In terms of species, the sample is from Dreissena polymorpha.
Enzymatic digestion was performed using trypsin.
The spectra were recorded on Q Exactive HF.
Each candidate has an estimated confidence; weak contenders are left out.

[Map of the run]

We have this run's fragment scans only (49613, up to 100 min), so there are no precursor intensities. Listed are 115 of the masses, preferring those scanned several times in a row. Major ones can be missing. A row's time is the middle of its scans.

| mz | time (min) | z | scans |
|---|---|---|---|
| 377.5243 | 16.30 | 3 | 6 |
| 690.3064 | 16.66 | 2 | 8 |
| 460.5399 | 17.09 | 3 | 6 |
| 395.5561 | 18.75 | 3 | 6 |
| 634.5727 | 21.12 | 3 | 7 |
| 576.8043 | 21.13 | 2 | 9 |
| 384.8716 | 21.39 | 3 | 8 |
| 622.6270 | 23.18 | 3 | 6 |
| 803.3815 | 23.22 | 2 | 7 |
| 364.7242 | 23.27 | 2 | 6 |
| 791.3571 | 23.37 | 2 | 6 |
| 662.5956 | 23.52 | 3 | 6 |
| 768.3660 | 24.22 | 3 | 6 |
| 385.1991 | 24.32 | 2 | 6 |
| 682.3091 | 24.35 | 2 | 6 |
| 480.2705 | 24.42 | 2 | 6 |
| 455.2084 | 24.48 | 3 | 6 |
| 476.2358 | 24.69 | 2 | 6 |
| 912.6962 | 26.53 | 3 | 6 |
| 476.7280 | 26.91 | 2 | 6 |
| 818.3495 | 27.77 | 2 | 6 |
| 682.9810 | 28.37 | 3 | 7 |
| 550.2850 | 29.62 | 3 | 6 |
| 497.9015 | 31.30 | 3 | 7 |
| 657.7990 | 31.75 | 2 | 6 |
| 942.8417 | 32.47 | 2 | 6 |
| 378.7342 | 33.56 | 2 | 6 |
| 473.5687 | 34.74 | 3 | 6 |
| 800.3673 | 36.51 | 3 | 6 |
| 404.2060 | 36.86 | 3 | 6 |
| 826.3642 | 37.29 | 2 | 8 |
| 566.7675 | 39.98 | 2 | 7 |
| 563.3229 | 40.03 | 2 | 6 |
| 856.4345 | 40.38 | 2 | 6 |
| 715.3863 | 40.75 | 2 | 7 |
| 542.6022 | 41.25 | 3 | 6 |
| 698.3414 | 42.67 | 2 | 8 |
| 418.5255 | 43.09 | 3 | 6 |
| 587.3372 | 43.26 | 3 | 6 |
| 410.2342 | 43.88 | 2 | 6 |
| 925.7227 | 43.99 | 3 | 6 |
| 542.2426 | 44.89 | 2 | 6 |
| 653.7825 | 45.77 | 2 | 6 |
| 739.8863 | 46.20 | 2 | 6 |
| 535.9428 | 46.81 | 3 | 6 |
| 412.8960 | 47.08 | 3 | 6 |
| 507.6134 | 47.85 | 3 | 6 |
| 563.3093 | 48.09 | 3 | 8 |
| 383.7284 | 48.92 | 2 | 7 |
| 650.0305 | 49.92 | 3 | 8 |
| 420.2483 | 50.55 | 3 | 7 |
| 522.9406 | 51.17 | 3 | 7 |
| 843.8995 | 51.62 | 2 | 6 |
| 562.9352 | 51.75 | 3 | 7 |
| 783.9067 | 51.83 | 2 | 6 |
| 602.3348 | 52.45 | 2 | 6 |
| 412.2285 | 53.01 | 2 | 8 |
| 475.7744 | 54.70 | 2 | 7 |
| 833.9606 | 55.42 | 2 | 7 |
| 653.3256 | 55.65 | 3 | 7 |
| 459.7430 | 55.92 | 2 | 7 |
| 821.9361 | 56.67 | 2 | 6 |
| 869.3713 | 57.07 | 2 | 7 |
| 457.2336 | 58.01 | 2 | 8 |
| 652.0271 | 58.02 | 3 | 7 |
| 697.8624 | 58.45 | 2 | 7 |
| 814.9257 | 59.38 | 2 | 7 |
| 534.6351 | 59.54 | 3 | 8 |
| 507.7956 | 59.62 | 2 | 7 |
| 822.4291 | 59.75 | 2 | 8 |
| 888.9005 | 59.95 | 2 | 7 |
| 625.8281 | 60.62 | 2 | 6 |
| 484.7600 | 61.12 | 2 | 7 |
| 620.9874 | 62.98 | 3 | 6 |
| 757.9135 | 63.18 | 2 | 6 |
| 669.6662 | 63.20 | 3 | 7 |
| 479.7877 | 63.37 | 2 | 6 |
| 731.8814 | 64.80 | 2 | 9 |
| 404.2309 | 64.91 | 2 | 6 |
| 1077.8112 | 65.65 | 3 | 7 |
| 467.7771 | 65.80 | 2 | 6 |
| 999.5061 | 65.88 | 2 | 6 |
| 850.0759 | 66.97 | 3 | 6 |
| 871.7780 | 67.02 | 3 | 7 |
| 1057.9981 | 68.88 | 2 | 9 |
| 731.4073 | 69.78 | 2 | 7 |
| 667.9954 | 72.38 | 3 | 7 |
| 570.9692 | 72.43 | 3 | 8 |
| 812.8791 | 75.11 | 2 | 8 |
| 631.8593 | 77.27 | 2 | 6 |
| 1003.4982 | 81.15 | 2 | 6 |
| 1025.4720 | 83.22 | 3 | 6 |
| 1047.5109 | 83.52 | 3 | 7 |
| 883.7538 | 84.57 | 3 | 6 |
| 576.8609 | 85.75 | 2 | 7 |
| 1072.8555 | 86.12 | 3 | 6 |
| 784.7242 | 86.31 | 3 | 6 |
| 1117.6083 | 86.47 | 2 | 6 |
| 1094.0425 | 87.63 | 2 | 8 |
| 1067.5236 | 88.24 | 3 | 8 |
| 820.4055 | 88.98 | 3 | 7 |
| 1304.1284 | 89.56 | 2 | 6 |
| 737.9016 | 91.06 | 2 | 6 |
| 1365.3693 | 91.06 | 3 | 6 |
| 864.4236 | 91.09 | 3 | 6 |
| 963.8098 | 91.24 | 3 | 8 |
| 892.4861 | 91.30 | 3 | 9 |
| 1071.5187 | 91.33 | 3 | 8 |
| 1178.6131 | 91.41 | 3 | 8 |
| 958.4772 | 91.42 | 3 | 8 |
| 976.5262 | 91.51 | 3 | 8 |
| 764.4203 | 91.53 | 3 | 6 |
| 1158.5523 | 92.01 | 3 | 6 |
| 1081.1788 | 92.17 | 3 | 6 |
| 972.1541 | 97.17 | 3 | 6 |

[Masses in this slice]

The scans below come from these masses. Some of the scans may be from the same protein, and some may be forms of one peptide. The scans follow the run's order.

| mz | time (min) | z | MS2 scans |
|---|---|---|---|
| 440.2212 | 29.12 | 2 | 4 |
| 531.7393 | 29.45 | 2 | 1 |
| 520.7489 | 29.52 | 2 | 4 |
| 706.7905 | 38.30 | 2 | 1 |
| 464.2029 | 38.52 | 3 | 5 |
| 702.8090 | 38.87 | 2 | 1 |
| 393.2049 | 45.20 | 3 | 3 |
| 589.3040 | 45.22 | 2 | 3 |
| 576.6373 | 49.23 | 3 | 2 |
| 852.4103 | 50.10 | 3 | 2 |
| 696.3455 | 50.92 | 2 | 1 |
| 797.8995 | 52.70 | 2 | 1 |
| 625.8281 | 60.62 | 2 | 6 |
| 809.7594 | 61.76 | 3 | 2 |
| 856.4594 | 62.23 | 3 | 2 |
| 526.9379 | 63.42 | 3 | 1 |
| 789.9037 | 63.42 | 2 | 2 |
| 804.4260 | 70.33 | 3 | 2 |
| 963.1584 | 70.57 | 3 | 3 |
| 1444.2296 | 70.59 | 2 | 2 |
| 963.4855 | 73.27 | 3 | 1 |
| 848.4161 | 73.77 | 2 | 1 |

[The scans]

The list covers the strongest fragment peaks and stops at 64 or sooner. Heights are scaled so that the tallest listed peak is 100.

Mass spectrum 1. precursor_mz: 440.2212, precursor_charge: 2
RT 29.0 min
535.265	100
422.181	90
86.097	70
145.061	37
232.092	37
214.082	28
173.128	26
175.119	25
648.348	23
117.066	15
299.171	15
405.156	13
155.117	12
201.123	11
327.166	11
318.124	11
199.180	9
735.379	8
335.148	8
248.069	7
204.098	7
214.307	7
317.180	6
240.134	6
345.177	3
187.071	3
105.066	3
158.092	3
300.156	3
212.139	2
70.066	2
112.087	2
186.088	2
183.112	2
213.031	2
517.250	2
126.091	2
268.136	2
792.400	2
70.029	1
Putative peptide: SGSLISC[+57.0215]R - 99%
Peaks accounted for: 175.119 = y1, 335.148 = y2, 422.181 = y3, 535.265 = y4, 268.136 = y4²⁺, 648.348 = y5, 735.379 = y6, 792.400 = y7, 145.061 = b2, 232.092 = b3, 345.177 = b4, 158.092 = y1-NH3, 318.124 = y2-NH3, 405.156 = y3-NH3, 517.250 = y4-H2O, 214.082 = b3-H2O, 327.166 = b4-H2O, 117.066 = a2, 204.098 = a3, 317.180 = a4, 173.128 = internal SL-CO, 183.112 = internal SL-H2O, 201.123 = internal SL, 248.069 = internal SC[+57.0215], 86.097 = imm(L/I), 112.087 = imm(R-NH3)

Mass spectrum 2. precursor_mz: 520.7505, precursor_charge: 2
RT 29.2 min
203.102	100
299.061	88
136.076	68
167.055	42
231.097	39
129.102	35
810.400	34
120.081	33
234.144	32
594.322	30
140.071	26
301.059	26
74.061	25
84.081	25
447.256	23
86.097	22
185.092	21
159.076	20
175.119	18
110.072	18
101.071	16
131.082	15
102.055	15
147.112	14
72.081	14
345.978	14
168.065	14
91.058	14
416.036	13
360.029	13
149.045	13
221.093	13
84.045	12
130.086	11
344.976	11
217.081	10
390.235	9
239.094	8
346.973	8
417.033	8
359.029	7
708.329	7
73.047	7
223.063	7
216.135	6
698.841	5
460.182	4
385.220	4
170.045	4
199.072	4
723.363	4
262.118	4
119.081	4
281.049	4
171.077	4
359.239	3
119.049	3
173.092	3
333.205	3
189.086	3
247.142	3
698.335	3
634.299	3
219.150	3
Putative peptide: TESEFGGVSK - 99%
Peaks accounted for: 147.112 = y1, 234.144 = y2, 390.235 = y4, 447.256 = y5, 594.322 = y6, 723.363 = y7, 810.400 = y8, 231.097 = b2, 129.102 = y1-H2O, 130.086 = y1-NH3, 216.135 = y2-H2O, 74.061 = a1, 203.102 = a2, 262.118 = internal FGG, 72.081 = imm(V), 84.045 = imm(E-H2O), 84.081 = imm(K-NH3), 102.055 = imm(E), 120.081 = imm(F)

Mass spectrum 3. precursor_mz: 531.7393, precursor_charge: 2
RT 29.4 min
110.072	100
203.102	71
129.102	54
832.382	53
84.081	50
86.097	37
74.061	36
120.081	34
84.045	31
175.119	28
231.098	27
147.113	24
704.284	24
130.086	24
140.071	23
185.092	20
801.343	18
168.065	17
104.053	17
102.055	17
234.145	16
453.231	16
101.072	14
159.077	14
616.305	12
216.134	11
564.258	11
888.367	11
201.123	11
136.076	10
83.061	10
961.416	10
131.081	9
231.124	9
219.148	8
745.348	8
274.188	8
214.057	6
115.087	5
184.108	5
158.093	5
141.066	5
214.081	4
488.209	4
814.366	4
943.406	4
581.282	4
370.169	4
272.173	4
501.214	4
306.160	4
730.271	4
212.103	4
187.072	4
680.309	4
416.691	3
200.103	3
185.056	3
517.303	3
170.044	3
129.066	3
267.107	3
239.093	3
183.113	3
Relative to scan 2, the neutral mass is about 21.98 Da heavier. Recurring here: that scan's b2, y1 and y2. Moved by the same mass: that scan's y7 to 745.348, y8 to 832.382.
Putative peptide: TESEFGGVSK and a sodium ion in place of a proton (+21.982 Da), position not fixed by the fragments - 90%
Peaks accounted for: 147.113 = y1, 234.145 = y2, 745.348 = y7, 832.382 = y8, 416.691 = y8²⁺, 961.416 = y9, 231.098 = b2, 730.271 = b7, 129.102 = y1-H2O, 130.086 = y1-NH3, 216.134 = y2-H2O, 814.366 = y8-H2O, 943.406 = y9-H2O, 74.061 = a1, 203.102 = a2, 84.045 = imm(E-H2O), 84.081 = imm(K-NH3), 102.055 = imm(E), 120.081 = imm(F)

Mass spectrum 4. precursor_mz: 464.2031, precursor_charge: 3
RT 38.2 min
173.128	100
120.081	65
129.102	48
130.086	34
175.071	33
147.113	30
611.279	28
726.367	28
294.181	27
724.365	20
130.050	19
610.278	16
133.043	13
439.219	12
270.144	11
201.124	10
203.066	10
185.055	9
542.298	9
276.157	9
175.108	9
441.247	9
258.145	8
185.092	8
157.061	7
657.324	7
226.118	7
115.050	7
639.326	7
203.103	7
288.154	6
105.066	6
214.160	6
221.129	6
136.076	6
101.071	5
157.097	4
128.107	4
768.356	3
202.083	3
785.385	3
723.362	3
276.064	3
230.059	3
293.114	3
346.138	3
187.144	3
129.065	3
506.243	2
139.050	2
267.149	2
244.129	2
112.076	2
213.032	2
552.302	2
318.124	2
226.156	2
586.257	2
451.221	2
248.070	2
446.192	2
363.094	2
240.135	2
Putative peptide: DSC[+57.0215]DKQDTFFK - 99%
Peaks accounted for: 147.113 = y1, 294.181 = y2, 441.247 = y3, 221.129 = y3²⁺, 542.298 = y4, 657.324 = y5, 785.385 = y6, 203.066 = b2, 363.094 = b3, 129.102 = y1-H2O, 130.086 = y1-NH3, 768.356 = y6-NH3, 506.243 = y8-NH3²⁺, 586.257 = y9-NH3²⁺, 185.055 = b2-H2O, 175.071 = a2, 101.071 = imm(Q), 120.081 = imm(F), 133.043 = imm(C(cam))
Probable second peptide in the scan: SLSSIYEK, charge 2, m/z 463.74; its peaks: 201.124 = b2, 276.157 = y2, 288.154 = b3, 439.219 = y3, 552.302 = y4, 726.367 = y6

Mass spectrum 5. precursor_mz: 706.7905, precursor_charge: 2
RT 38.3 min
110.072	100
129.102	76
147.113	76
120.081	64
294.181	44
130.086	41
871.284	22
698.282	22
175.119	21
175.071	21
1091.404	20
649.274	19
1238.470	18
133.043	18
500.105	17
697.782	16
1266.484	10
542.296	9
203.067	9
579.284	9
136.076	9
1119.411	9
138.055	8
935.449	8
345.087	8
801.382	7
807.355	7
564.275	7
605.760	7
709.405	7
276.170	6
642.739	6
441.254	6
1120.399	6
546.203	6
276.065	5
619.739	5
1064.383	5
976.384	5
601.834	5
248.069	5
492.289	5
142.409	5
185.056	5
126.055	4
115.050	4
Relative to scan 4, this peptide measures about 21.98 Da heavier. Shared peaks include scan 4's b2, y1, y2, y3 and y4. Moved by the same mass: that scan's y6 to 807.355.
Putative peptide: DSC[+57.0215]DKQDTFFK with a sodium ion in place of a proton (+21.982 Da) (unlocalised) - 90%
Peaks accounted for: 147.113 = y1, 294.181 = y2, 441.254 = y3, 542.296 = y4, 807.355 = y6, 935.449 = y7, 605.760 = y9²⁺, 649.274 = y10²⁺, 203.067 = b2, 871.284 = b7, 1119.411 = b9, 1266.484 = b10, 129.102 = y1-H2O, 130.086 = y1-NH3, 276.170 = y2-H2O, 185.056 = b2-H2O, 345.087 = b3-H2O, 175.071 = a2, 1091.404 = a9, 1238.470 = a10, 697.782 = precursor-H2O²⁺, 698.282 = precursor-NH3²⁺, 248.069 = internal SC[+57.0215], 276.065 = internal C[+57.0215]D, 120.081 = imm(F), 133.043 = imm(C(cam))

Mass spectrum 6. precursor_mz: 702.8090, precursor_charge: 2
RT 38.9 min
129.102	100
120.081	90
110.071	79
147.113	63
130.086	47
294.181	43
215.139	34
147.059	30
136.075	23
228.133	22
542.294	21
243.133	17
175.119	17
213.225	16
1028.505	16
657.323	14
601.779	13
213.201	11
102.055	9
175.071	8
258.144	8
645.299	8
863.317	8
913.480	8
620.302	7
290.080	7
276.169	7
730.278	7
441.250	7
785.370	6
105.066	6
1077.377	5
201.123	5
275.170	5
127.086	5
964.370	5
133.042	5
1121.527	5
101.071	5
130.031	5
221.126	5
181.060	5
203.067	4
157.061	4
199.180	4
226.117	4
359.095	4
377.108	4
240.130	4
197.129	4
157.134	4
Compared with scan 4, the neutral mass is about 14.02 Da heavier. Recurring here: scan 4's b2, y1, y2, y3, y4 and y5. Moved by the same mass: scan 4's b3 to 377.108.
Putative peptide: DSC[+71.0371]DKQDTFFK - 90%
Peaks accounted for: 147.113 = y1, 294.181 = y2, 441.250 = y3, 542.294 = y4, 657.323 = y5, 913.480 = y7, 1028.505 = y8, 601.779 = y9²⁺, 645.299 = y10²⁺, 203.067 = b2, 377.108 = b3, 863.317 = b7, 964.370 = b8, 129.102 = y1-H2O, 130.086 = y1-NH3, 276.169 = y2-H2O, 730.278 = b6-H2O, 175.071 = a2, 290.080 = internal C[+71.0371]D, 101.071 = imm(Q), 120.081 = imm(F)

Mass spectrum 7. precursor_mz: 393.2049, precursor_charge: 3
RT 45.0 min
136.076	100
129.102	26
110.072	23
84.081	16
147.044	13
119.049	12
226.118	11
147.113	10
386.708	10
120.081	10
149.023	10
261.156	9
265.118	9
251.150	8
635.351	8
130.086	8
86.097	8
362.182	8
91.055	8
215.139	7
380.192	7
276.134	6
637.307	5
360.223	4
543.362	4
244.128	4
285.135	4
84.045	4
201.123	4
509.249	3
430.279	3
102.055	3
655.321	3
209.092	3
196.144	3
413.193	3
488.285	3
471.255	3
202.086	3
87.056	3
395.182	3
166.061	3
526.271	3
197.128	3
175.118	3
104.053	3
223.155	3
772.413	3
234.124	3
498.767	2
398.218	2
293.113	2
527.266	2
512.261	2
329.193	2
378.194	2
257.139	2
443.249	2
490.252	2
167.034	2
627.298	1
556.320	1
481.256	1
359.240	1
Putative peptide: YELHFQVNK - 99%
Peaks accounted for: 147.113 = y1, 261.156 = y2, 360.223 = y3, 488.285 = y4, 635.351 = y5, 772.413 = y6, 386.708 = y6²⁺, 443.249 = y7²⁺, 293.113 = b2, 129.102 = y1-H2O, 130.086 = y1-NH3, 244.128 = y2-NH3, 471.255 = y4-NH3, 378.194 = y6-NH3²⁺, 498.767 = y8-H2O²⁺, 265.118 = a2, 223.155 = internal LH-CO, 251.150 = internal LH, 257.139 = internal HF-CO, 276.134 = internal FQ, 285.135 = internal HF, 362.182 = internal ELH-H2O, 380.192 = internal ELH, 398.218 = internal LHF, 413.193 = internal HFQ, 512.261 = internal HFQV, 84.045 = imm(E-H2O), 84.081 = imm(K-NH3), 86.097 = imm(L/I), 87.056 = imm(N), 102.055 = imm(E), 110.072 = imm(H), 120.081 = imm(F), 136.076 = imm(Y)

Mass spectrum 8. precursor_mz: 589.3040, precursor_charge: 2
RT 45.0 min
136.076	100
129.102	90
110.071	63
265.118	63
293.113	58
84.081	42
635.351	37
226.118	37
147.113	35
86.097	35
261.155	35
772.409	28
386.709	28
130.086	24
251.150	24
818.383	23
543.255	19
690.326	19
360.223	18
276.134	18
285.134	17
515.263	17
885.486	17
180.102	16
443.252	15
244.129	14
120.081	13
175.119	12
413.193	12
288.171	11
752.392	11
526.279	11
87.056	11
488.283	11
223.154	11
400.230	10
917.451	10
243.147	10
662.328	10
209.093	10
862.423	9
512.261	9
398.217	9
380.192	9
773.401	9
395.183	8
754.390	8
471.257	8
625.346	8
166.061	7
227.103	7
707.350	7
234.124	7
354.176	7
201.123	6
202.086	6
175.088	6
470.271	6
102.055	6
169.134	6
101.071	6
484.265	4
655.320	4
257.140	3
The same neutral mass as scan 7, in a different charge state and at about the same time. Recurring here: scan 7's y1, y2, y3, y4, y5, y6, y6²⁺ and y7²⁺.
Putative peptide: YELHFQVNK - 99%
Peaks accounted for: 147.113 = y1, 261.155 = y2, 360.223 = y3, 488.283 = y4, 635.351 = y5, 772.409 = y6, 386.709 = y6²⁺, 885.486 = y7, 443.252 = y7²⁺, 293.113 = b2, 543.255 = b4, 690.326 = b5, 818.383 = b6, 917.451 = b7, 129.102 = y1-H2O, 130.086 = y1-NH3, 243.147 = y2-H2O, 244.129 = y2-NH3, 470.271 = y4-H2O, 471.257 = y4-NH3, 265.118 = a2, 515.263 = a4, 662.328 = a5, 223.154 = internal LH-CO, 251.150 = internal LH, 257.140 = internal HF-CO, 276.134 = internal FQ, 285.134 = internal HF, 380.192 = internal ELH, 398.217 = internal LHF, 413.193 = internal HFQ, 512.261 = internal HFQV, 526.279 = internal LHFQ, 84.081 = imm(K-NH3), 86.097 = imm(L/I), 87.056 = imm(N), 101.071 = imm(Q), 102.055 = imm(E), 110.071 = imm(H), 120.081 = imm(F), 136.076 = imm(Y)

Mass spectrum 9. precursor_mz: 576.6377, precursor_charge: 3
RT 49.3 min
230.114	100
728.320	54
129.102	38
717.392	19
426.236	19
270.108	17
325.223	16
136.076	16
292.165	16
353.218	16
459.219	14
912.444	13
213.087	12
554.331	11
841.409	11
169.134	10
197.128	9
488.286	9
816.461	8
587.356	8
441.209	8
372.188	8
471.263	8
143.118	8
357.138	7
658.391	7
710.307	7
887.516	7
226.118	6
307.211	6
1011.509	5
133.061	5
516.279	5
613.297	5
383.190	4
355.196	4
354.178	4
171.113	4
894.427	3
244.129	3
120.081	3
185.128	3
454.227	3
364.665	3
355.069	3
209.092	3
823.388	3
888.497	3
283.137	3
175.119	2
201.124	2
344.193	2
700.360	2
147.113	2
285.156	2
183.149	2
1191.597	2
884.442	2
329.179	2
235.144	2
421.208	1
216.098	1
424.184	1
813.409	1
Putative peptide: DKGASPGDIAVYKPVPN - 99%
Peaks accounted for: 133.061 = y1, 230.114 = y2, 329.179 = y3, 426.236 = y4, 554.331 = y5, 717.392 = y6, 816.461 = y7, 244.129 = b2, 372.188 = b4, 459.219 = b5, 613.297 = b7, 728.320 = b8, 364.665 = b8²⁺, 841.409 = b9, 421.208 = b9²⁺, 912.444 = b10, 1011.509 = b11, 700.360 = b14²⁺, 213.087 = y2-NH3, 226.118 = b2-H2O, 283.137 = b3-H2O, 354.178 = b4-H2O, 441.209 = b5-H2O, 710.307 = b8-H2O, 823.388 = b9-H2O, 894.427 = b10-H2O, 344.193 = a4, 813.409 = a9, 884.442 = a10, 143.118 = internal AV-CO, 169.134 = internal PV-CO, 171.113 = internal AV, 185.128 = internal IA, 197.128 = internal PV, 216.098 = internal GAS, 270.108 = internal PGD, 292.165 = internal YK, 325.223 = internal KPV, 357.138 = internal SPGD, 383.190 = internal PGDI, 454.227 = internal PGDIA, 488.286 = internal VYKP, 136.076 = imm(Y)

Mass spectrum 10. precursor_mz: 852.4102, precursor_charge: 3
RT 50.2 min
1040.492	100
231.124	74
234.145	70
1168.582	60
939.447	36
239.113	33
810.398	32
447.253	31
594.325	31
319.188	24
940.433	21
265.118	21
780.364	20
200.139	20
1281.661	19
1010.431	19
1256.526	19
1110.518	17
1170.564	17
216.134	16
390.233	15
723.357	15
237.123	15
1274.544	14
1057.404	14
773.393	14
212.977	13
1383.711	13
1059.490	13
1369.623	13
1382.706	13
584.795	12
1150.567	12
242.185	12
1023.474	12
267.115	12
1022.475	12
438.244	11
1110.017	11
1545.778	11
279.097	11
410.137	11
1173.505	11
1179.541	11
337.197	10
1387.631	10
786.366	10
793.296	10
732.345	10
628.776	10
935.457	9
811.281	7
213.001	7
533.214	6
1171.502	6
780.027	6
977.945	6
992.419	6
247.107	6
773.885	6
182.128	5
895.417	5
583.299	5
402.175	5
Relative to scan 2, the neutral mass is about 1514.72 Da heavier. Recurring here: scan 2's y2, y4, y5, y6, y7 and y8.
Putative peptide: AKHTYMYDYTIKTESEFGGVSK - 99%
Peaks accounted for: 234.145 = y2, 390.233 = y4, 447.253 = y5, 594.325 = y6, 723.357 = y7, 810.398 = y8, 939.447 = y9, 1040.492 = y10, 1168.582 = y11, 584.795 = y11²⁺, 1281.661 = y12, 1382.706 = y13, 1545.778 = y14, 773.393 = y14²⁺, 977.945 = y17²⁺, 1059.490 = y18²⁺, 1110.017 = y19²⁺, 200.139 = b2, 337.197 = b3, 438.244 = b4, 732.345 = b6, 895.417 = b7, 1010.431 = b8, 1173.505 = b9, 1274.544 = b10, 1387.631 = b11, 216.134 = y2-H2O, 1022.475 = y10-H2O, 1023.474 = y10-NH3, 1150.567 = y11-H2O, 182.128 = b2-H2O, 319.188 = b3-H2O, 583.299 = b5-H2O, 992.419 = b8-H2O, 1256.526 = b10-H2O, 628.776 = b10-H2O²⁺, 1369.623 = b11-H2O, 237.123 = internal TY-CO, 239.113 = internal HT, 242.185 = internal IK, 247.107 = internal TY-H2O, 265.118 = internal TY, 279.097 = internal YD, 402.175 = internal HTY, 410.137 = internal MYD, 533.214 = internal HTYM, 1110.518 = y19²⁺ M+1, 1383.711 = y13 M+1

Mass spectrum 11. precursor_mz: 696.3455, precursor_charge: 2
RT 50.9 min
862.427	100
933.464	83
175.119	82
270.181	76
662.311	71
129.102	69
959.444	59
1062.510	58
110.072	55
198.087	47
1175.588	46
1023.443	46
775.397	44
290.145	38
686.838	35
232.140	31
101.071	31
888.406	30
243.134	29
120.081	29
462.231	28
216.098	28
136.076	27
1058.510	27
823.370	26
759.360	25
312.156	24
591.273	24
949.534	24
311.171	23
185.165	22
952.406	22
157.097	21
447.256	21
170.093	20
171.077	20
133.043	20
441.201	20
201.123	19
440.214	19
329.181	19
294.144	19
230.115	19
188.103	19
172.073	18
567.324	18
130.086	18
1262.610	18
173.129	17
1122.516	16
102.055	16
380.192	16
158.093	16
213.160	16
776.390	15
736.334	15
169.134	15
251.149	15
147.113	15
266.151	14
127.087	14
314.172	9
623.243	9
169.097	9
Putative peptide: GVIVAESIM[+15.9949]ADDR - 99%
Peaks accounted for: 175.119 = y1, 290.145 = y2, 623.243 = y5, 736.334 = y6, 823.370 = y7, 952.406 = y8, 1023.443 = y9, 1122.516 = y10, 157.097 = b2, 270.181 = b3, 158.093 = y1-NH3, 759.360 = y7-CH4SO, 888.406 = y8-CH4SO, 959.444 = y9-CH4SO, 1058.510 = y10-CH4SO, 129.102 = a2, 102.055 = imm(E)
Probable second peptide in the scan: QSLEASLAETEGR, charge 2, m/z 695.84; its peaks: 216.098 = b2, 232.140 = y2, 329.181 = b3, 462.231 = y4, 591.273 = y5, 662.311 = y6, 775.397 = y7, 862.427 = y8, 933.464 = y9, 1062.510 = y10, 1175.588 = y11

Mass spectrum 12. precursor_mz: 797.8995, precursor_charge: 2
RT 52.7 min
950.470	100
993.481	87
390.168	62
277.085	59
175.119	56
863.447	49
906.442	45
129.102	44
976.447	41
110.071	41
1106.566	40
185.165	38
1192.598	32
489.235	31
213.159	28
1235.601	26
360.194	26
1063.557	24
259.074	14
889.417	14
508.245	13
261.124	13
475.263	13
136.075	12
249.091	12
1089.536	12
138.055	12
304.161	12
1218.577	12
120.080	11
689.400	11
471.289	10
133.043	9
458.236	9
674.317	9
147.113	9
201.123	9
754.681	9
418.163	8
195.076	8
Putative peptide: VLM[+15.9949]ELSGC[+57.0215]TLK[+43.0058]ER - 90%
Peaks accounted for: 175.119 = y1, 304.161 = y2, 475.263 = y3, 689.400 = y5, 906.442 = y7, 993.481 = y8, 1106.566 = y9, 1235.601 = y10, 213.159 = b2, 360.194 = b3, 489.235 = b4, 458.236 = y3-NH3, 889.417 = y7-NH3, 976.447 = y8-NH3, 1089.536 = y9-NH3, 1218.577 = y10-NH3, 185.165 = a2, 201.123 = internal LS, 249.091 = internal M[+15.9949]E-CO, 259.074 = internal M[+15.9949]E-H2O, 261.124 = internal LM[+15.9949], 277.085 = internal M[+15.9949]E, 390.168 = internal LM[+15.9949]E, 133.043 = imm(C(cam))

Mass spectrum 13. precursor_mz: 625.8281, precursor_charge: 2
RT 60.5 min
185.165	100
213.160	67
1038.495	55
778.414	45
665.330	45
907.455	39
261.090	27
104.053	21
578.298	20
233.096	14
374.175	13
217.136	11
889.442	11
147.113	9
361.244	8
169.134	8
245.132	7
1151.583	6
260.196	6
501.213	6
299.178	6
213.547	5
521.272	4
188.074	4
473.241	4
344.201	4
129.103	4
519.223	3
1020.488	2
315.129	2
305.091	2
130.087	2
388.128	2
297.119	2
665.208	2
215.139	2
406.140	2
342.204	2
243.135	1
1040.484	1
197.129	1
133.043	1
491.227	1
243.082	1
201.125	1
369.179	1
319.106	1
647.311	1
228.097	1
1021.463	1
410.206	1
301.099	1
Putative peptide: VLMELSGC[+57.0215]TLK - 99%
Peaks accounted for: 147.113 = y1, 260.196 = y2, 361.244 = y3, 521.272 = y4, 578.298 = y5, 665.330 = y6, 778.414 = y7, 907.455 = y8, 1038.495 = y9, 1151.583 = y10, 213.160 = b2, 344.201 = b3, 473.241 = b4, 129.103 = y1-H2O, 130.087 = y1-NH3, 647.311 = y6-H2O, 889.442 = y8-H2O, 1020.488 = y9-H2O, 1021.463 = y9-NH3, 185.165 = a2, 197.129 = internal TL-H2O, 201.125 = internal LS, 215.139 = internal TL, 217.136 = internal LM-CO, 233.096 = internal ME-CO, 243.082 = internal ME-H2O, 243.135 = internal EL, 245.132 = internal LM, 261.090 = internal ME, 301.099 = internal GC[+57.0215]T-H2O, 305.091 = internal SGC[+57.0215], 319.106 = internal GC[+57.0215]T, 374.175 = internal LME, 406.140 = internal SGC[+57.0215]T, 104.053 = imm(M), 133.043 = imm(C(cam))

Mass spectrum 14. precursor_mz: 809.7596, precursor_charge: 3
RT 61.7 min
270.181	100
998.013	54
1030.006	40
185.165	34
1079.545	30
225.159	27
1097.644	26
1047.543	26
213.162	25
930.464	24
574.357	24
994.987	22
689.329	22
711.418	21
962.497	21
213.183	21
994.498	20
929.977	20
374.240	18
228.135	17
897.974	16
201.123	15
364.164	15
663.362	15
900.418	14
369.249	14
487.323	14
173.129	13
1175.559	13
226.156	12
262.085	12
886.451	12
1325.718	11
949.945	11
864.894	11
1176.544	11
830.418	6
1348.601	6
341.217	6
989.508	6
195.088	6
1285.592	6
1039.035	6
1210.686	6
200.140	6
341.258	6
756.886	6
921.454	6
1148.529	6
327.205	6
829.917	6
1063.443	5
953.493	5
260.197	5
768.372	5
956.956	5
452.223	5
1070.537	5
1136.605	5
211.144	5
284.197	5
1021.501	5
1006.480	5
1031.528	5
Compared with scan 11, this peptide measures about 1035.58 Da heavier. Recurring here: that scan's b3. Shifted by that mass: that scan's y1 to 1210.686 (y10 here), y2 to 1325.718 (y11 here).
Putative peptide: GVIVAESIM[+15.9949]ADDRETLHSLNIK - 99%
Peaks accounted for: 260.197 = y2, 374.240 = y3, 487.323 = y4, 574.357 = y5, 711.418 = y6, 1210.686 = y10, 1325.718 = y11, 663.362 = y11²⁺, 829.917 = y14²⁺, 886.451 = y15²⁺, 929.977 = y16²⁺, 994.498 = y17²⁺, 1030.006 = y18²⁺, 1079.545 = y19²⁺, 270.181 = b3, 369.249 = b4, 897.974 = y16-CH4SO²⁺, 921.454 = y16-NH3²⁺, 962.497 = y17-CH4SO²⁺, 998.013 = y18-CH4SO²⁺, 1021.501 = y18-NH3²⁺, 1047.543 = y19-CH4SO²⁺, 1070.537 = y19-H2O²⁺, 284.197 = internal IVA, 341.217 = internal LNI, 452.223 = internal HSLN, 830.418 = y14²⁺ M+1

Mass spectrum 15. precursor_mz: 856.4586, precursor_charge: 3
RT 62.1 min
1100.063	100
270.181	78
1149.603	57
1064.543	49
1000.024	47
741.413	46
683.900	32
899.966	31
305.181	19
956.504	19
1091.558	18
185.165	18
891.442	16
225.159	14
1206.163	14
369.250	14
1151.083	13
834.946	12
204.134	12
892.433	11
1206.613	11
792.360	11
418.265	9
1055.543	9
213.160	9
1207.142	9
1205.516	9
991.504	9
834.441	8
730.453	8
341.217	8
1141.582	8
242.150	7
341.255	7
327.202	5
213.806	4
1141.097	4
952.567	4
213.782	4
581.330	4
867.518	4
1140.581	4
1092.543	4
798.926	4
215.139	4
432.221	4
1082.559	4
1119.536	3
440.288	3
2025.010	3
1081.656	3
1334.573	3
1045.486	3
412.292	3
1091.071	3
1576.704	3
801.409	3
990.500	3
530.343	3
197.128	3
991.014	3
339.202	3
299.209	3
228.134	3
Against scan 14, the neutral mass is about 140.10 Da heavier. Recurring here: that scan's b3 and b4. Moved by the same mass, divided by the ion's charge: that scan's y14²⁺ to 899.966 (y15²⁺ here), y15²⁺ to 956.504 (y16²⁺ here), y16²⁺ to 1000.024 (y17²⁺ here), y17²⁺ to 1064.543 (y18²⁺ here), y18²⁺ to 1100.063 (y19²⁺ here).
Putative peptide: GVIVAESIMADDRETLHSLNIKR - 99%
Peaks accounted for: 530.343 = y4, 730.453 = y6, 867.518 = y7, 1081.656 = y9, 683.900 = y11²⁺, 741.413 = y12²⁺, 798.926 = y13²⁺, 834.441 = y14²⁺, 899.966 = y15²⁺, 956.504 = y16²⁺, 1000.024 = y17²⁺, 1064.543 = y18²⁺, 1100.063 = y19²⁺, 1149.603 = y20²⁺, 270.181 = b3, 369.250 = b4, 440.288 = b5, 891.442 = y15-NH3²⁺, 991.014 = y17-H2O²⁺, 991.504 = y17-NH3²⁺, 1055.543 = y18-H2O²⁺, 1091.558 = y19-NH3²⁺, 1140.581 = y20-H2O²⁺, 1141.097 = y20-NH3²⁺, 341.255 = a4, 412.292 = a5, 185.165 = internal VI-CO, 197.128 = internal TL-H2O, 213.160 = internal VI, 215.139 = internal TL, 228.134 = internal LN, 341.217 = internal LNI, 834.946 = y14²⁺ M+1
Probable second peptide in the scan: ASGNKYGNVVELQC[+57.0215]DEGYYLTGK, charge 3, m/z 855.74; its peaks: 204.134 = y2, 305.181 = y3, 418.265 = y4, 581.330 = y5, 792.360 = b8, 990.500 = b10, 1045.486 = y9, 1205.516 = y10

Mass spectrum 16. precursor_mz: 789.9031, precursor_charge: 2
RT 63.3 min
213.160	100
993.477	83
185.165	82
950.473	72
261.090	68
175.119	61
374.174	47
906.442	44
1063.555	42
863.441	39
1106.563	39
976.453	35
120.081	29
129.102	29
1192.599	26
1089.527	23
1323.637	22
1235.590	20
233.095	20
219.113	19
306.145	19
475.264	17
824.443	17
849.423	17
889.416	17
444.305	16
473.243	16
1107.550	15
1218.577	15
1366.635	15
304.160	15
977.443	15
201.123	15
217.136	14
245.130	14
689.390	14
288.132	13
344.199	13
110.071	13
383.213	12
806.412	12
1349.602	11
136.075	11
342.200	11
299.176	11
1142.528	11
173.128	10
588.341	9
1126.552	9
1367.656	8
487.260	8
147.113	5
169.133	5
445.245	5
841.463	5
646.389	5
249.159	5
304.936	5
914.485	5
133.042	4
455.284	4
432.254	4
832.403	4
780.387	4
Against scan 12, this peptide measures about 15.99 Da lighter. The peaks in common include that scan's y1, y2, y3, y5, y7, y8, y9 and y10. Shifted by that mass: that scan's b3 to 344.199, b4 to 473.243.
Putative peptide: VLMELSGC[+57.0215]TLK[+43.0058]ER - 90%
Peaks accounted for: 175.119 = y1, 304.160 = y2, 475.264 = y3, 588.341 = y4, 689.390 = y5, 849.423 = y6, 906.442 = y7, 993.477 = y8, 1106.563 = y9, 1235.590 = y10, 1366.635 = y11, 213.160 = b2, 344.199 = b3, 473.243 = b4, 832.403 = y6-NH3, 889.416 = y7-NH3, 976.453 = y8-NH3, 1089.527 = y9-NH3, 1218.577 = y10-NH3, 1349.602 = y11-NH3, 185.165 = a2, 445.245 = a4, 173.128 = internal LS-CO, 201.123 = internal LS, 217.136 = internal LM-CO, 233.095 = internal ME-CO, 245.130 = internal LM, 261.090 = internal ME, 374.174 = internal LME, 487.260 = internal LMEL, 133.042 = imm(C(cam))

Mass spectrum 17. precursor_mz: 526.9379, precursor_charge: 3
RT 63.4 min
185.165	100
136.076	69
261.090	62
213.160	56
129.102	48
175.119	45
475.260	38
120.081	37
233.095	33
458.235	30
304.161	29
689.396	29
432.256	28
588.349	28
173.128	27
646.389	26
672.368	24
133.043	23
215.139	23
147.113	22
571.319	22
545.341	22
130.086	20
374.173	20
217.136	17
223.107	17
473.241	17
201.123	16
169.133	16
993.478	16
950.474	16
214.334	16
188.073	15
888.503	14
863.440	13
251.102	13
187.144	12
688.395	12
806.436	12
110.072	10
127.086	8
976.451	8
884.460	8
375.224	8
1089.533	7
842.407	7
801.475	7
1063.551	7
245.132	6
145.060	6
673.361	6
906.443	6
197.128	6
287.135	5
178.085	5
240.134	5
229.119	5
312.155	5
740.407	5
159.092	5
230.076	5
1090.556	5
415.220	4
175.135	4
The same neutral mass as scan 16, at another charge and at about the same time. Shared peaks include that scan's b4, y1, y2, y3, y4, y5, y7 and y8.
Putative peptide: VLMELSGC[+57.0215]TLK[+43.0058]ER - 90%
Peaks accounted for: 175.119 = y1, 304.161 = y2, 475.260 = y3, 588.349 = y4, 689.396 = y5, 906.443 = y7, 993.478 = y8, 213.160 = b2, 473.241 = b4, 673.361 = b6, 287.135 = y2-NH3, 458.235 = y3-NH3, 571.319 = y4-NH3, 672.368 = y5-NH3, 976.451 = y8-NH3, 1089.533 = y9-NH3, 185.165 = a2, 374.173 = internal LME, 133.043 = imm(C(cam))

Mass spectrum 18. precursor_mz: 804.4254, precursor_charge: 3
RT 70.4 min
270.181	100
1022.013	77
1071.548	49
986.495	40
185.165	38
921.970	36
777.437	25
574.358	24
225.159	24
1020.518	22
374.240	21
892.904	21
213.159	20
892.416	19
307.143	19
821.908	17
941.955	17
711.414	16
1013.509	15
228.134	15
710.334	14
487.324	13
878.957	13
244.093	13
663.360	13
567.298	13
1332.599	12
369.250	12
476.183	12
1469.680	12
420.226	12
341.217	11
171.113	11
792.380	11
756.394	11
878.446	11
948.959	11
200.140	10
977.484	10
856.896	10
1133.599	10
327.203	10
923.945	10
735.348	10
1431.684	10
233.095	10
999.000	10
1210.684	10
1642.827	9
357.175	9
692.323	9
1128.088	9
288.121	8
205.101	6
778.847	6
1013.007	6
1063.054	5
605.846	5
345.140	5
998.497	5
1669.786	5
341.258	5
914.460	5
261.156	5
Relative to scan 14, the neutral mass is about 16.00 Da lighter. Recurring here: scan 14's b3, b4, y3, y4, y5, y6, y10 and y11²⁺. Moved by the same mass, divided by the ion's charge: scan 14's y14²⁺ to 821.908, y15²⁺ to 878.446, y16²⁺ to 921.970, y17²⁺ to 986.495, y18²⁺ to 1022.013.
Putative peptide: GVIVAESIMADDRETLHSLNIK - 99%
Peaks accounted for: 374.240 = y3, 487.324 = y4, 574.358 = y5, 711.414 = y6, 1210.684 = y10, 605.846 = y10²⁺, 663.360 = y11²⁺, 756.394 = y13²⁺, 1642.827 = y14, 821.908 = y14²⁺, 878.446 = y15²⁺, 921.970 = y16²⁺, 986.495 = y17²⁺, 1022.013 = y18²⁺, 1071.548 = y19²⁺, 1128.088 = y20²⁺, 270.181 = b3, 369.250 = b4, 977.484 = y17-H2O²⁺, 1013.007 = y18-H2O²⁺, 1013.509 = y18-NH3²⁺, 1469.680 = b14-NH3, 735.348 = b14-NH3²⁺, 171.113 = internal VA, 185.165 = internal VI-CO, 200.140 = internal LN-CO, 213.159 = internal VI, 228.134 = internal LN, 288.121 = internal AES, 341.217 = internal LNI

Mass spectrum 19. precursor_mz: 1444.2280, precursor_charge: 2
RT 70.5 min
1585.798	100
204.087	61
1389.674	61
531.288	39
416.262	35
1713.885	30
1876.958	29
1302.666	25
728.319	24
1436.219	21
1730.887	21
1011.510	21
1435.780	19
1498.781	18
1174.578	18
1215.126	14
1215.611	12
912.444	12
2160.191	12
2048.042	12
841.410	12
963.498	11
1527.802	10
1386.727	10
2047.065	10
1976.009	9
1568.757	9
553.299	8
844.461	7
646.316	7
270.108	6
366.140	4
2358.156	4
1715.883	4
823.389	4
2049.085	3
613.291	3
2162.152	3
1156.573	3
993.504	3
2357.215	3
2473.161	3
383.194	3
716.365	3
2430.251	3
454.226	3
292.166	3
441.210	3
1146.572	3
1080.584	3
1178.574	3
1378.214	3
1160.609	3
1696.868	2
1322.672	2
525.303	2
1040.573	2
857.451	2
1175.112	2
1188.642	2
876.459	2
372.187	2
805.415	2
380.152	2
Compared with scan 9, this peptide measures about 1159.55 Da heavier. The peaks in common include scan 9's b4, b7, b8, b9, b10 and b11. Moved by the same mass: scan 9's y2 to 1389.674 (y12 here), y4 to 1585.798 (y14 here), y5 to 1713.885 (y15 here), y6 to 1876.958 (y16 here), y7 to 1976.009 (y17 here).
Putative peptide: DKGASPGDIAVYKPVPNSQGFLDDLQR - 99%
Peaks accounted for: 416.262 = y3, 531.288 = y4, 646.316 = y5, 963.498 = y8, 1178.574 = y10, 1389.674 = y12, 1585.798 = y14, 1713.885 = y15, 857.451 = y15²⁺, 1876.958 = y16, 1976.009 = y17, 2047.065 = y18, 1080.584 = y19²⁺, 1215.126 = y22²⁺, 1322.672 = y25²⁺, 1386.727 = y26²⁺, 372.187 = b4, 613.291 = b7, 728.319 = b8, 841.410 = b9, 912.444 = b10, 1011.510 = b11, 1174.578 = b12, 1302.666 = b13, 1498.781 = b15, 1568.757 = y14-NH3, 1696.868 = y15-NH3, 1378.214 = y26-NH3²⁺, 441.210 = b5-H2O, 823.389 = b9-H2O, 993.504 = b11-H2O, 1156.573 = b12-H2O, 1146.572 = a12, 270.108 = internal PGD, 292.166 = internal YK, 383.194 = internal PGDI, 553.299 = internal PGDIAV

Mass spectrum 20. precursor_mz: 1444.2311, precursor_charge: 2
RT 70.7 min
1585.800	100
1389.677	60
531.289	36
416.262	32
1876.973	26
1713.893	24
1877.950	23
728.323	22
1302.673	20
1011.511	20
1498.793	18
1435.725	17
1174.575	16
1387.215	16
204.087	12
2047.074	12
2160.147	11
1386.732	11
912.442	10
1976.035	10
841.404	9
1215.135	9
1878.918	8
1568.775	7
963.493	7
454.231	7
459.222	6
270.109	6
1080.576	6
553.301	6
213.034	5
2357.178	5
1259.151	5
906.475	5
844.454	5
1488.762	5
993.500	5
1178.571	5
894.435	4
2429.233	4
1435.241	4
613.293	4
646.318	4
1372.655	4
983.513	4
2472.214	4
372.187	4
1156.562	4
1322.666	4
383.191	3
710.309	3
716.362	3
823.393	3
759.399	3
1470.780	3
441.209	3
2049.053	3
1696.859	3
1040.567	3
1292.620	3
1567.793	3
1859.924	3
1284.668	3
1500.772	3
The same precursor as scan 19 and at about the same time. The peaks in common include scan 19's y15, y16, y17, y18, y19²⁺, y22²⁺, y25²⁺ and y26²⁺.
Putative peptide: DKGASPGDIAVYKPVPNSQGFLDDLQR - 99%
Peaks accounted for: 416.262 = y3, 531.289 = y4, 646.318 = y5, 759.399 = y6, 906.475 = y7, 963.493 = y8, 1178.571 = y10, 1292.620 = y11, 1389.677 = y12, 1488.762 = y13, 1585.800 = y14, 1713.893 = y15, 1876.973 = y16, 1976.035 = y17, 2047.074 = y18, 2160.147 = y19, 1080.576 = y19²⁺, 2429.233 = y22, 1215.135 = y22²⁺, 1322.666 = y25²⁺, 1386.732 = y26²⁺, 372.187 = b4, 459.222 = b5, 613.293 = b7, 728.323 = b8, 841.404 = b9, 912.442 = b10, 1011.511 = b11, 1174.575 = b12, 1302.673 = b13, 1498.793 = b15, 2357.178 = b23, 2472.214 = b24, 1372.655 = y12-NH3, 1567.793 = y14-H2O, 1568.775 = y14-NH3, 1696.859 = y15-NH3, 1859.924 = y16-NH3, 441.209 = b5-H2O, 710.309 = b8-H2O, 823.393 = b9-H2O, 894.435 = b10-H2O, 993.500 = b11-H2O, 1156.562 = b12-H2O, 1284.668 = b13-H2O, 983.513 = a11, 1435.241 = precursor-H2O²⁺, 1435.725 = precursor-NH3²⁺, 270.109 = internal PGD, 383.191 = internal PGDI, 454.231 = internal PGDIA, 553.301 = internal PGDIAV

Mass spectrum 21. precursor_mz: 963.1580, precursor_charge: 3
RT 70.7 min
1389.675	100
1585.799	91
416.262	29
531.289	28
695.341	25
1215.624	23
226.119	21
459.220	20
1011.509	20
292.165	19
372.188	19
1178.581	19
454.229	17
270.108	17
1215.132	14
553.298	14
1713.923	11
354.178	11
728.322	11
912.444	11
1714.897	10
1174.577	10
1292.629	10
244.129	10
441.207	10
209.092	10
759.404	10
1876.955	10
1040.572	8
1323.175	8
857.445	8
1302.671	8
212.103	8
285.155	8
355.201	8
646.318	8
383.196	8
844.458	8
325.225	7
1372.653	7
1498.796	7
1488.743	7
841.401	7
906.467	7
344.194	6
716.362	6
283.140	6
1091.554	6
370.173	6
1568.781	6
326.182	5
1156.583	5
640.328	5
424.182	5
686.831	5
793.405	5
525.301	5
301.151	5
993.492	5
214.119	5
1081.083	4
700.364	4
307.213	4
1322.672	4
Same neutral mass as scan 20, in a different charge state and at about the same time. The peaks in common include scan 20's y10, y11, y12, y13, y14, y16, y22²⁺ and y25²⁺.
Putative peptide: DKGASPGDIAVYKPVPNSQGFLDDLQR - 99%
Peaks accounted for: 416.262 = y3, 531.289 = y4, 646.318 = y5, 759.404 = y6, 906.467 = y7, 1091.554 = y9, 1178.581 = y10, 1292.629 = y11, 1389.675 = y12, 695.341 = y12²⁺, 1488.743 = y13, 1585.799 = y14, 793.405 = y14²⁺, 857.445 = y15²⁺, 1876.955 = y16, 1215.132 = y22²⁺, 1322.672 = y25²⁺, 244.129 = b2, 301.151 = b3, 372.188 = b4, 459.220 = b5, 728.322 = b8, 841.401 = b9, 912.444 = b10, 1011.509 = b11, 1174.577 = b12, 1302.671 = b13, 700.364 = b14²⁺, 1498.796 = b15, 1372.653 = y12-NH3, 686.831 = y12-NH3²⁺, 1568.781 = y14-NH3, 226.119 = b2-H2O, 283.140 = b3-H2O, 354.178 = b4-H2O, 441.207 = b5-H2O, 993.492 = b11-H2O, 344.194 = a4, 212.103 = internal PN, 270.108 = internal PGD, 292.165 = internal YK, 325.225 = internal KPV, 454.229 = internal PGDIA, 553.298 = internal PGDIAV, 1215.624 = y22²⁺ M+1, 1323.175 = y25²⁺ M+1

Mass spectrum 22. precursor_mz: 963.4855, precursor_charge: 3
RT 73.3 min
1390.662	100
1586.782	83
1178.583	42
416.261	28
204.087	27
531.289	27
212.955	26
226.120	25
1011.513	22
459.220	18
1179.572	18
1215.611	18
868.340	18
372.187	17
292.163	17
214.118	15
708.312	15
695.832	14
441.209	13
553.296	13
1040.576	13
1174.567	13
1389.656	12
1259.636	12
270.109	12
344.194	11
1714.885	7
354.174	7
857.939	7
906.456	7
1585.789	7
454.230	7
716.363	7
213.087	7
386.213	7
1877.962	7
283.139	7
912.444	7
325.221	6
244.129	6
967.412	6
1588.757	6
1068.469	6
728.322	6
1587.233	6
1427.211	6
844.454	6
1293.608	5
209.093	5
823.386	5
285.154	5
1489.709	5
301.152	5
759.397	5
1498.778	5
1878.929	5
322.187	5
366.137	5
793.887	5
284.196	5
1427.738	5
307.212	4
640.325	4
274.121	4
Compared with scan 21, the neutral mass is about 0.98 Da heavier. Recurring here: that scan's b11, b12, b15, y3, y4, y6, y7 and y10. Shifted by that mass, divided by the ion's charge: that scan's y11 to 1293.608, y12 to 1390.662, y12²⁺ to 695.832, y13 to 1489.709, y14 to 1586.782.
Putative peptide: DKGASPGDIAVYKPVPN[+0.9840]SQGFLDDLQR - 90% / DKGASPGDIAVYKPVPNSQ[+0.9840]GFLDDLQR - 10%
Fragments explained for the first candidate: 416.261 = y3, 531.289 = y4, 759.397 = y6, 906.456 = y7, 1178.583 = y10, 1293.608 = y11, 1390.662 = y12, 695.832 = y12²⁺, 1489.709 = y13, 1586.782 = y14, 793.887 = y14²⁺, 1714.885 = y15, 857.939 = y15²⁺, 1877.962 = y16, 1215.611 = y22²⁺, 244.129 = b2, 301.152 = b3, 372.187 = b4, 459.220 = b5, 728.322 = b8, 912.444 = b10, 1011.513 = b11, 1174.567 = b12, 1498.778 = b15, 1179.572 = b23²⁺, 226.120 = b2-H2O, 283.139 = b3-H2O, 354.174 = b4-H2O, 441.209 = b5-H2O, 823.386 = b9-H2O, 344.194 = a4, 213.087 = internal PN[+0.9840], 270.109 = internal PGD, 284.196 = internal IAV, 292.163 = internal YK, 325.221 = internal KPV, 454.230 = internal PGDIA, 553.296 = internal PGDIAV

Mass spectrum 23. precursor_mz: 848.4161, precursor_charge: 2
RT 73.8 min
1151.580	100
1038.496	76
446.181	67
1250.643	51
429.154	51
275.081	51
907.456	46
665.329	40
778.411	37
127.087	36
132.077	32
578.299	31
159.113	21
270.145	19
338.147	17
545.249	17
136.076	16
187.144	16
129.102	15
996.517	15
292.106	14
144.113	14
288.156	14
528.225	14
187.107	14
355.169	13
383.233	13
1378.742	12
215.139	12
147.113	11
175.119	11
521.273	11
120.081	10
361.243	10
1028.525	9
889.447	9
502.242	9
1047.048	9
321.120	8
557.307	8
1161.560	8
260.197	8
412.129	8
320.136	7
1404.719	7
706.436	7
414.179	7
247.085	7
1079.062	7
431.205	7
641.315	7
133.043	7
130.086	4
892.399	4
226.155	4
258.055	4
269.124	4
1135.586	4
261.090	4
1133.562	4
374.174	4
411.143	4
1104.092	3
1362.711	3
Relative to scan 13, the neutral mass is about 445.18 Da heavier. Recurring here: scan 13's y3, y4, y5, y6, y7, y8, y9 and y10.
Putative peptide: NC[+57.0215]K[+43.0058]VLMELSGC[+57.0215]TLK - 90%
Peaks accounted for: 147.113 = y1, 260.197 = y2, 361.243 = y3, 521.273 = y4, 578.299 = y5, 665.329 = y6, 778.411 = y7, 907.456 = y8, 1038.496 = y9, 1151.580 = y10, 1250.643 = y11, 275.081 = b2, 446.181 = b3, 545.249 = b4, 129.102 = y1-H2O, 130.086 = y1-NH3, 889.447 = y8-H2O, 1133.562 = y10-H2O, 1404.719 = y12-NH3, 258.055 = b2-NH3, 429.154 = b3-NH3, 528.225 = b4-NH3, 247.085 = a2, 187.144 = internal TL-CO, 215.139 = internal TL, 261.090 = internal ME, 374.174 = internal LME, 431.205 = internal C[+57.0215]K[+43.0058]V, 133.043 = imm(C(cam))

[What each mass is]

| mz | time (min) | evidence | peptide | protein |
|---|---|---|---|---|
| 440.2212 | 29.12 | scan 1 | SGSLISC[+57.0215]R | Vitellogenin domain-containing protein (A0A9D4BFA6) |
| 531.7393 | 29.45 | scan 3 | TESEFGGVSK with a sodium ion in place of a proton (+21.982 Da); the site is not settled | Vitellogenin domain-containing protein (A0A9D4BFA6) |
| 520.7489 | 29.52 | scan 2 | TESEFGGVSK | Vitellogenin domain-containing protein (A0A9D4BFA6) |
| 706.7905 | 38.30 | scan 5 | DSC[+57.0215]DKQDTFFK + a sodium ion in place of a proton (+21.982 Da) (site open) | Vitellogenin domain-containing protein (A0A9D4BFA6) |
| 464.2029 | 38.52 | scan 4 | DSC[+57.0215]DKQDTFFK | Vitellogenin domain-containing protein (A0A9D4BFA6) |
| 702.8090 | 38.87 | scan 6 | DSC[+71.0371]DKQDTFFK | Vitellogenin domain-containing protein (A0A9D4BFA6) |
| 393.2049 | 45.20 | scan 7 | YELHFQVNK | Vitellogenin domain-containing protein (A0A9D4BFA6) |
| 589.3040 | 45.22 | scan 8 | YELHFQVNK | Vitellogenin domain-containing protein (A0A9D4BFA6) |
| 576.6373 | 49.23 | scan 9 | DKGASPGDIAVYKPVPN | Vitellogenin domain-containing protein (A0A9D4BFA6) |
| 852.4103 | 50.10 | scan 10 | AKHTYMYDYTIKTESEFGGVSK | Vitellogenin domain-containing protein (A0A9D4BFA6) |
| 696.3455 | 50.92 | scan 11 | GVIVAESIM[+15.9949]ADDR | Vitellogenin domain-containing protein (A0A9D4BFA6) |
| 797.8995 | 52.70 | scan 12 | VLM[+15.9949]ELSGC[+57.0215]TLK[+43.0058]ER | Vitellogenin domain-containing protein (A0A9D4BFA6) |
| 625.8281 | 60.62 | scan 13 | VLMELSGC[+57.0215]TLK | Vitellogenin domain-containing protein (A0A9D4BFA6) |
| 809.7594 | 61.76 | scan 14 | GVIVAESIM[+15.9949]ADDRETLHSLNIK | Vitellogenin domain-containing protein (A0A9D4BFA6) |
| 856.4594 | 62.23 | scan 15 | GVIVAESIMADDRETLHSLNIKR | Vitellogenin domain-containing protein (A0A9D4BFA6) |
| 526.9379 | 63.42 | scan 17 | VLMELSGC[+57.0215]TLK[+43.0058]ER | Vitellogenin domain-containing protein (A0A9D4BFA6) |
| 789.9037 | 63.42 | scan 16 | VLMELSGC[+57.0215]TLK[+43.0058]ER | Vitellogenin domain-containing protein (A0A9D4BFA6) |
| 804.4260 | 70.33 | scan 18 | GVIVAESIMADDRETLHSLNIK | Vitellogenin domain-containing protein (A0A9D4BFA6) |
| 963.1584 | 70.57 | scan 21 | DKGASPGDIAVYKPVPNSQGFLDDLQR | Vitellogenin domain-containing protein (A0A9D4BFA6) |
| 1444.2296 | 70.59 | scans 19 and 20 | DKGASPGDIAVYKPVPNSQGFLDDLQR | Vitellogenin domain-containing protein (A0A9D4BFA6) |
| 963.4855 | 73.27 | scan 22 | DKGASPGDIAVYKPVPN[+0.9840]SQGFLDDLQR (site uncertain) | Vitellogenin domain-containing protein (A0A9D4BFA6) |
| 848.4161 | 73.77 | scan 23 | NC[+57.0215]K[+43.0058]VLMELSGC[+57.0215]TLK | Vitellogenin domain-containing protein (A0A9D4BFA6) |

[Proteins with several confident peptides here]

- Scans 1, 2, 3, 4, 5, 6, 7, 8, 9, 10, 11, 12, 13, 14, 15, 16, 17, 18, 19, 20, 21, 22 and 23: 13 peptides of Vitellogenin domain-containing protein (DPMN_192633, A0A9D4BFA6). These scans cover residues 36-68, 71-78 and 86-160 of its 1555 residues.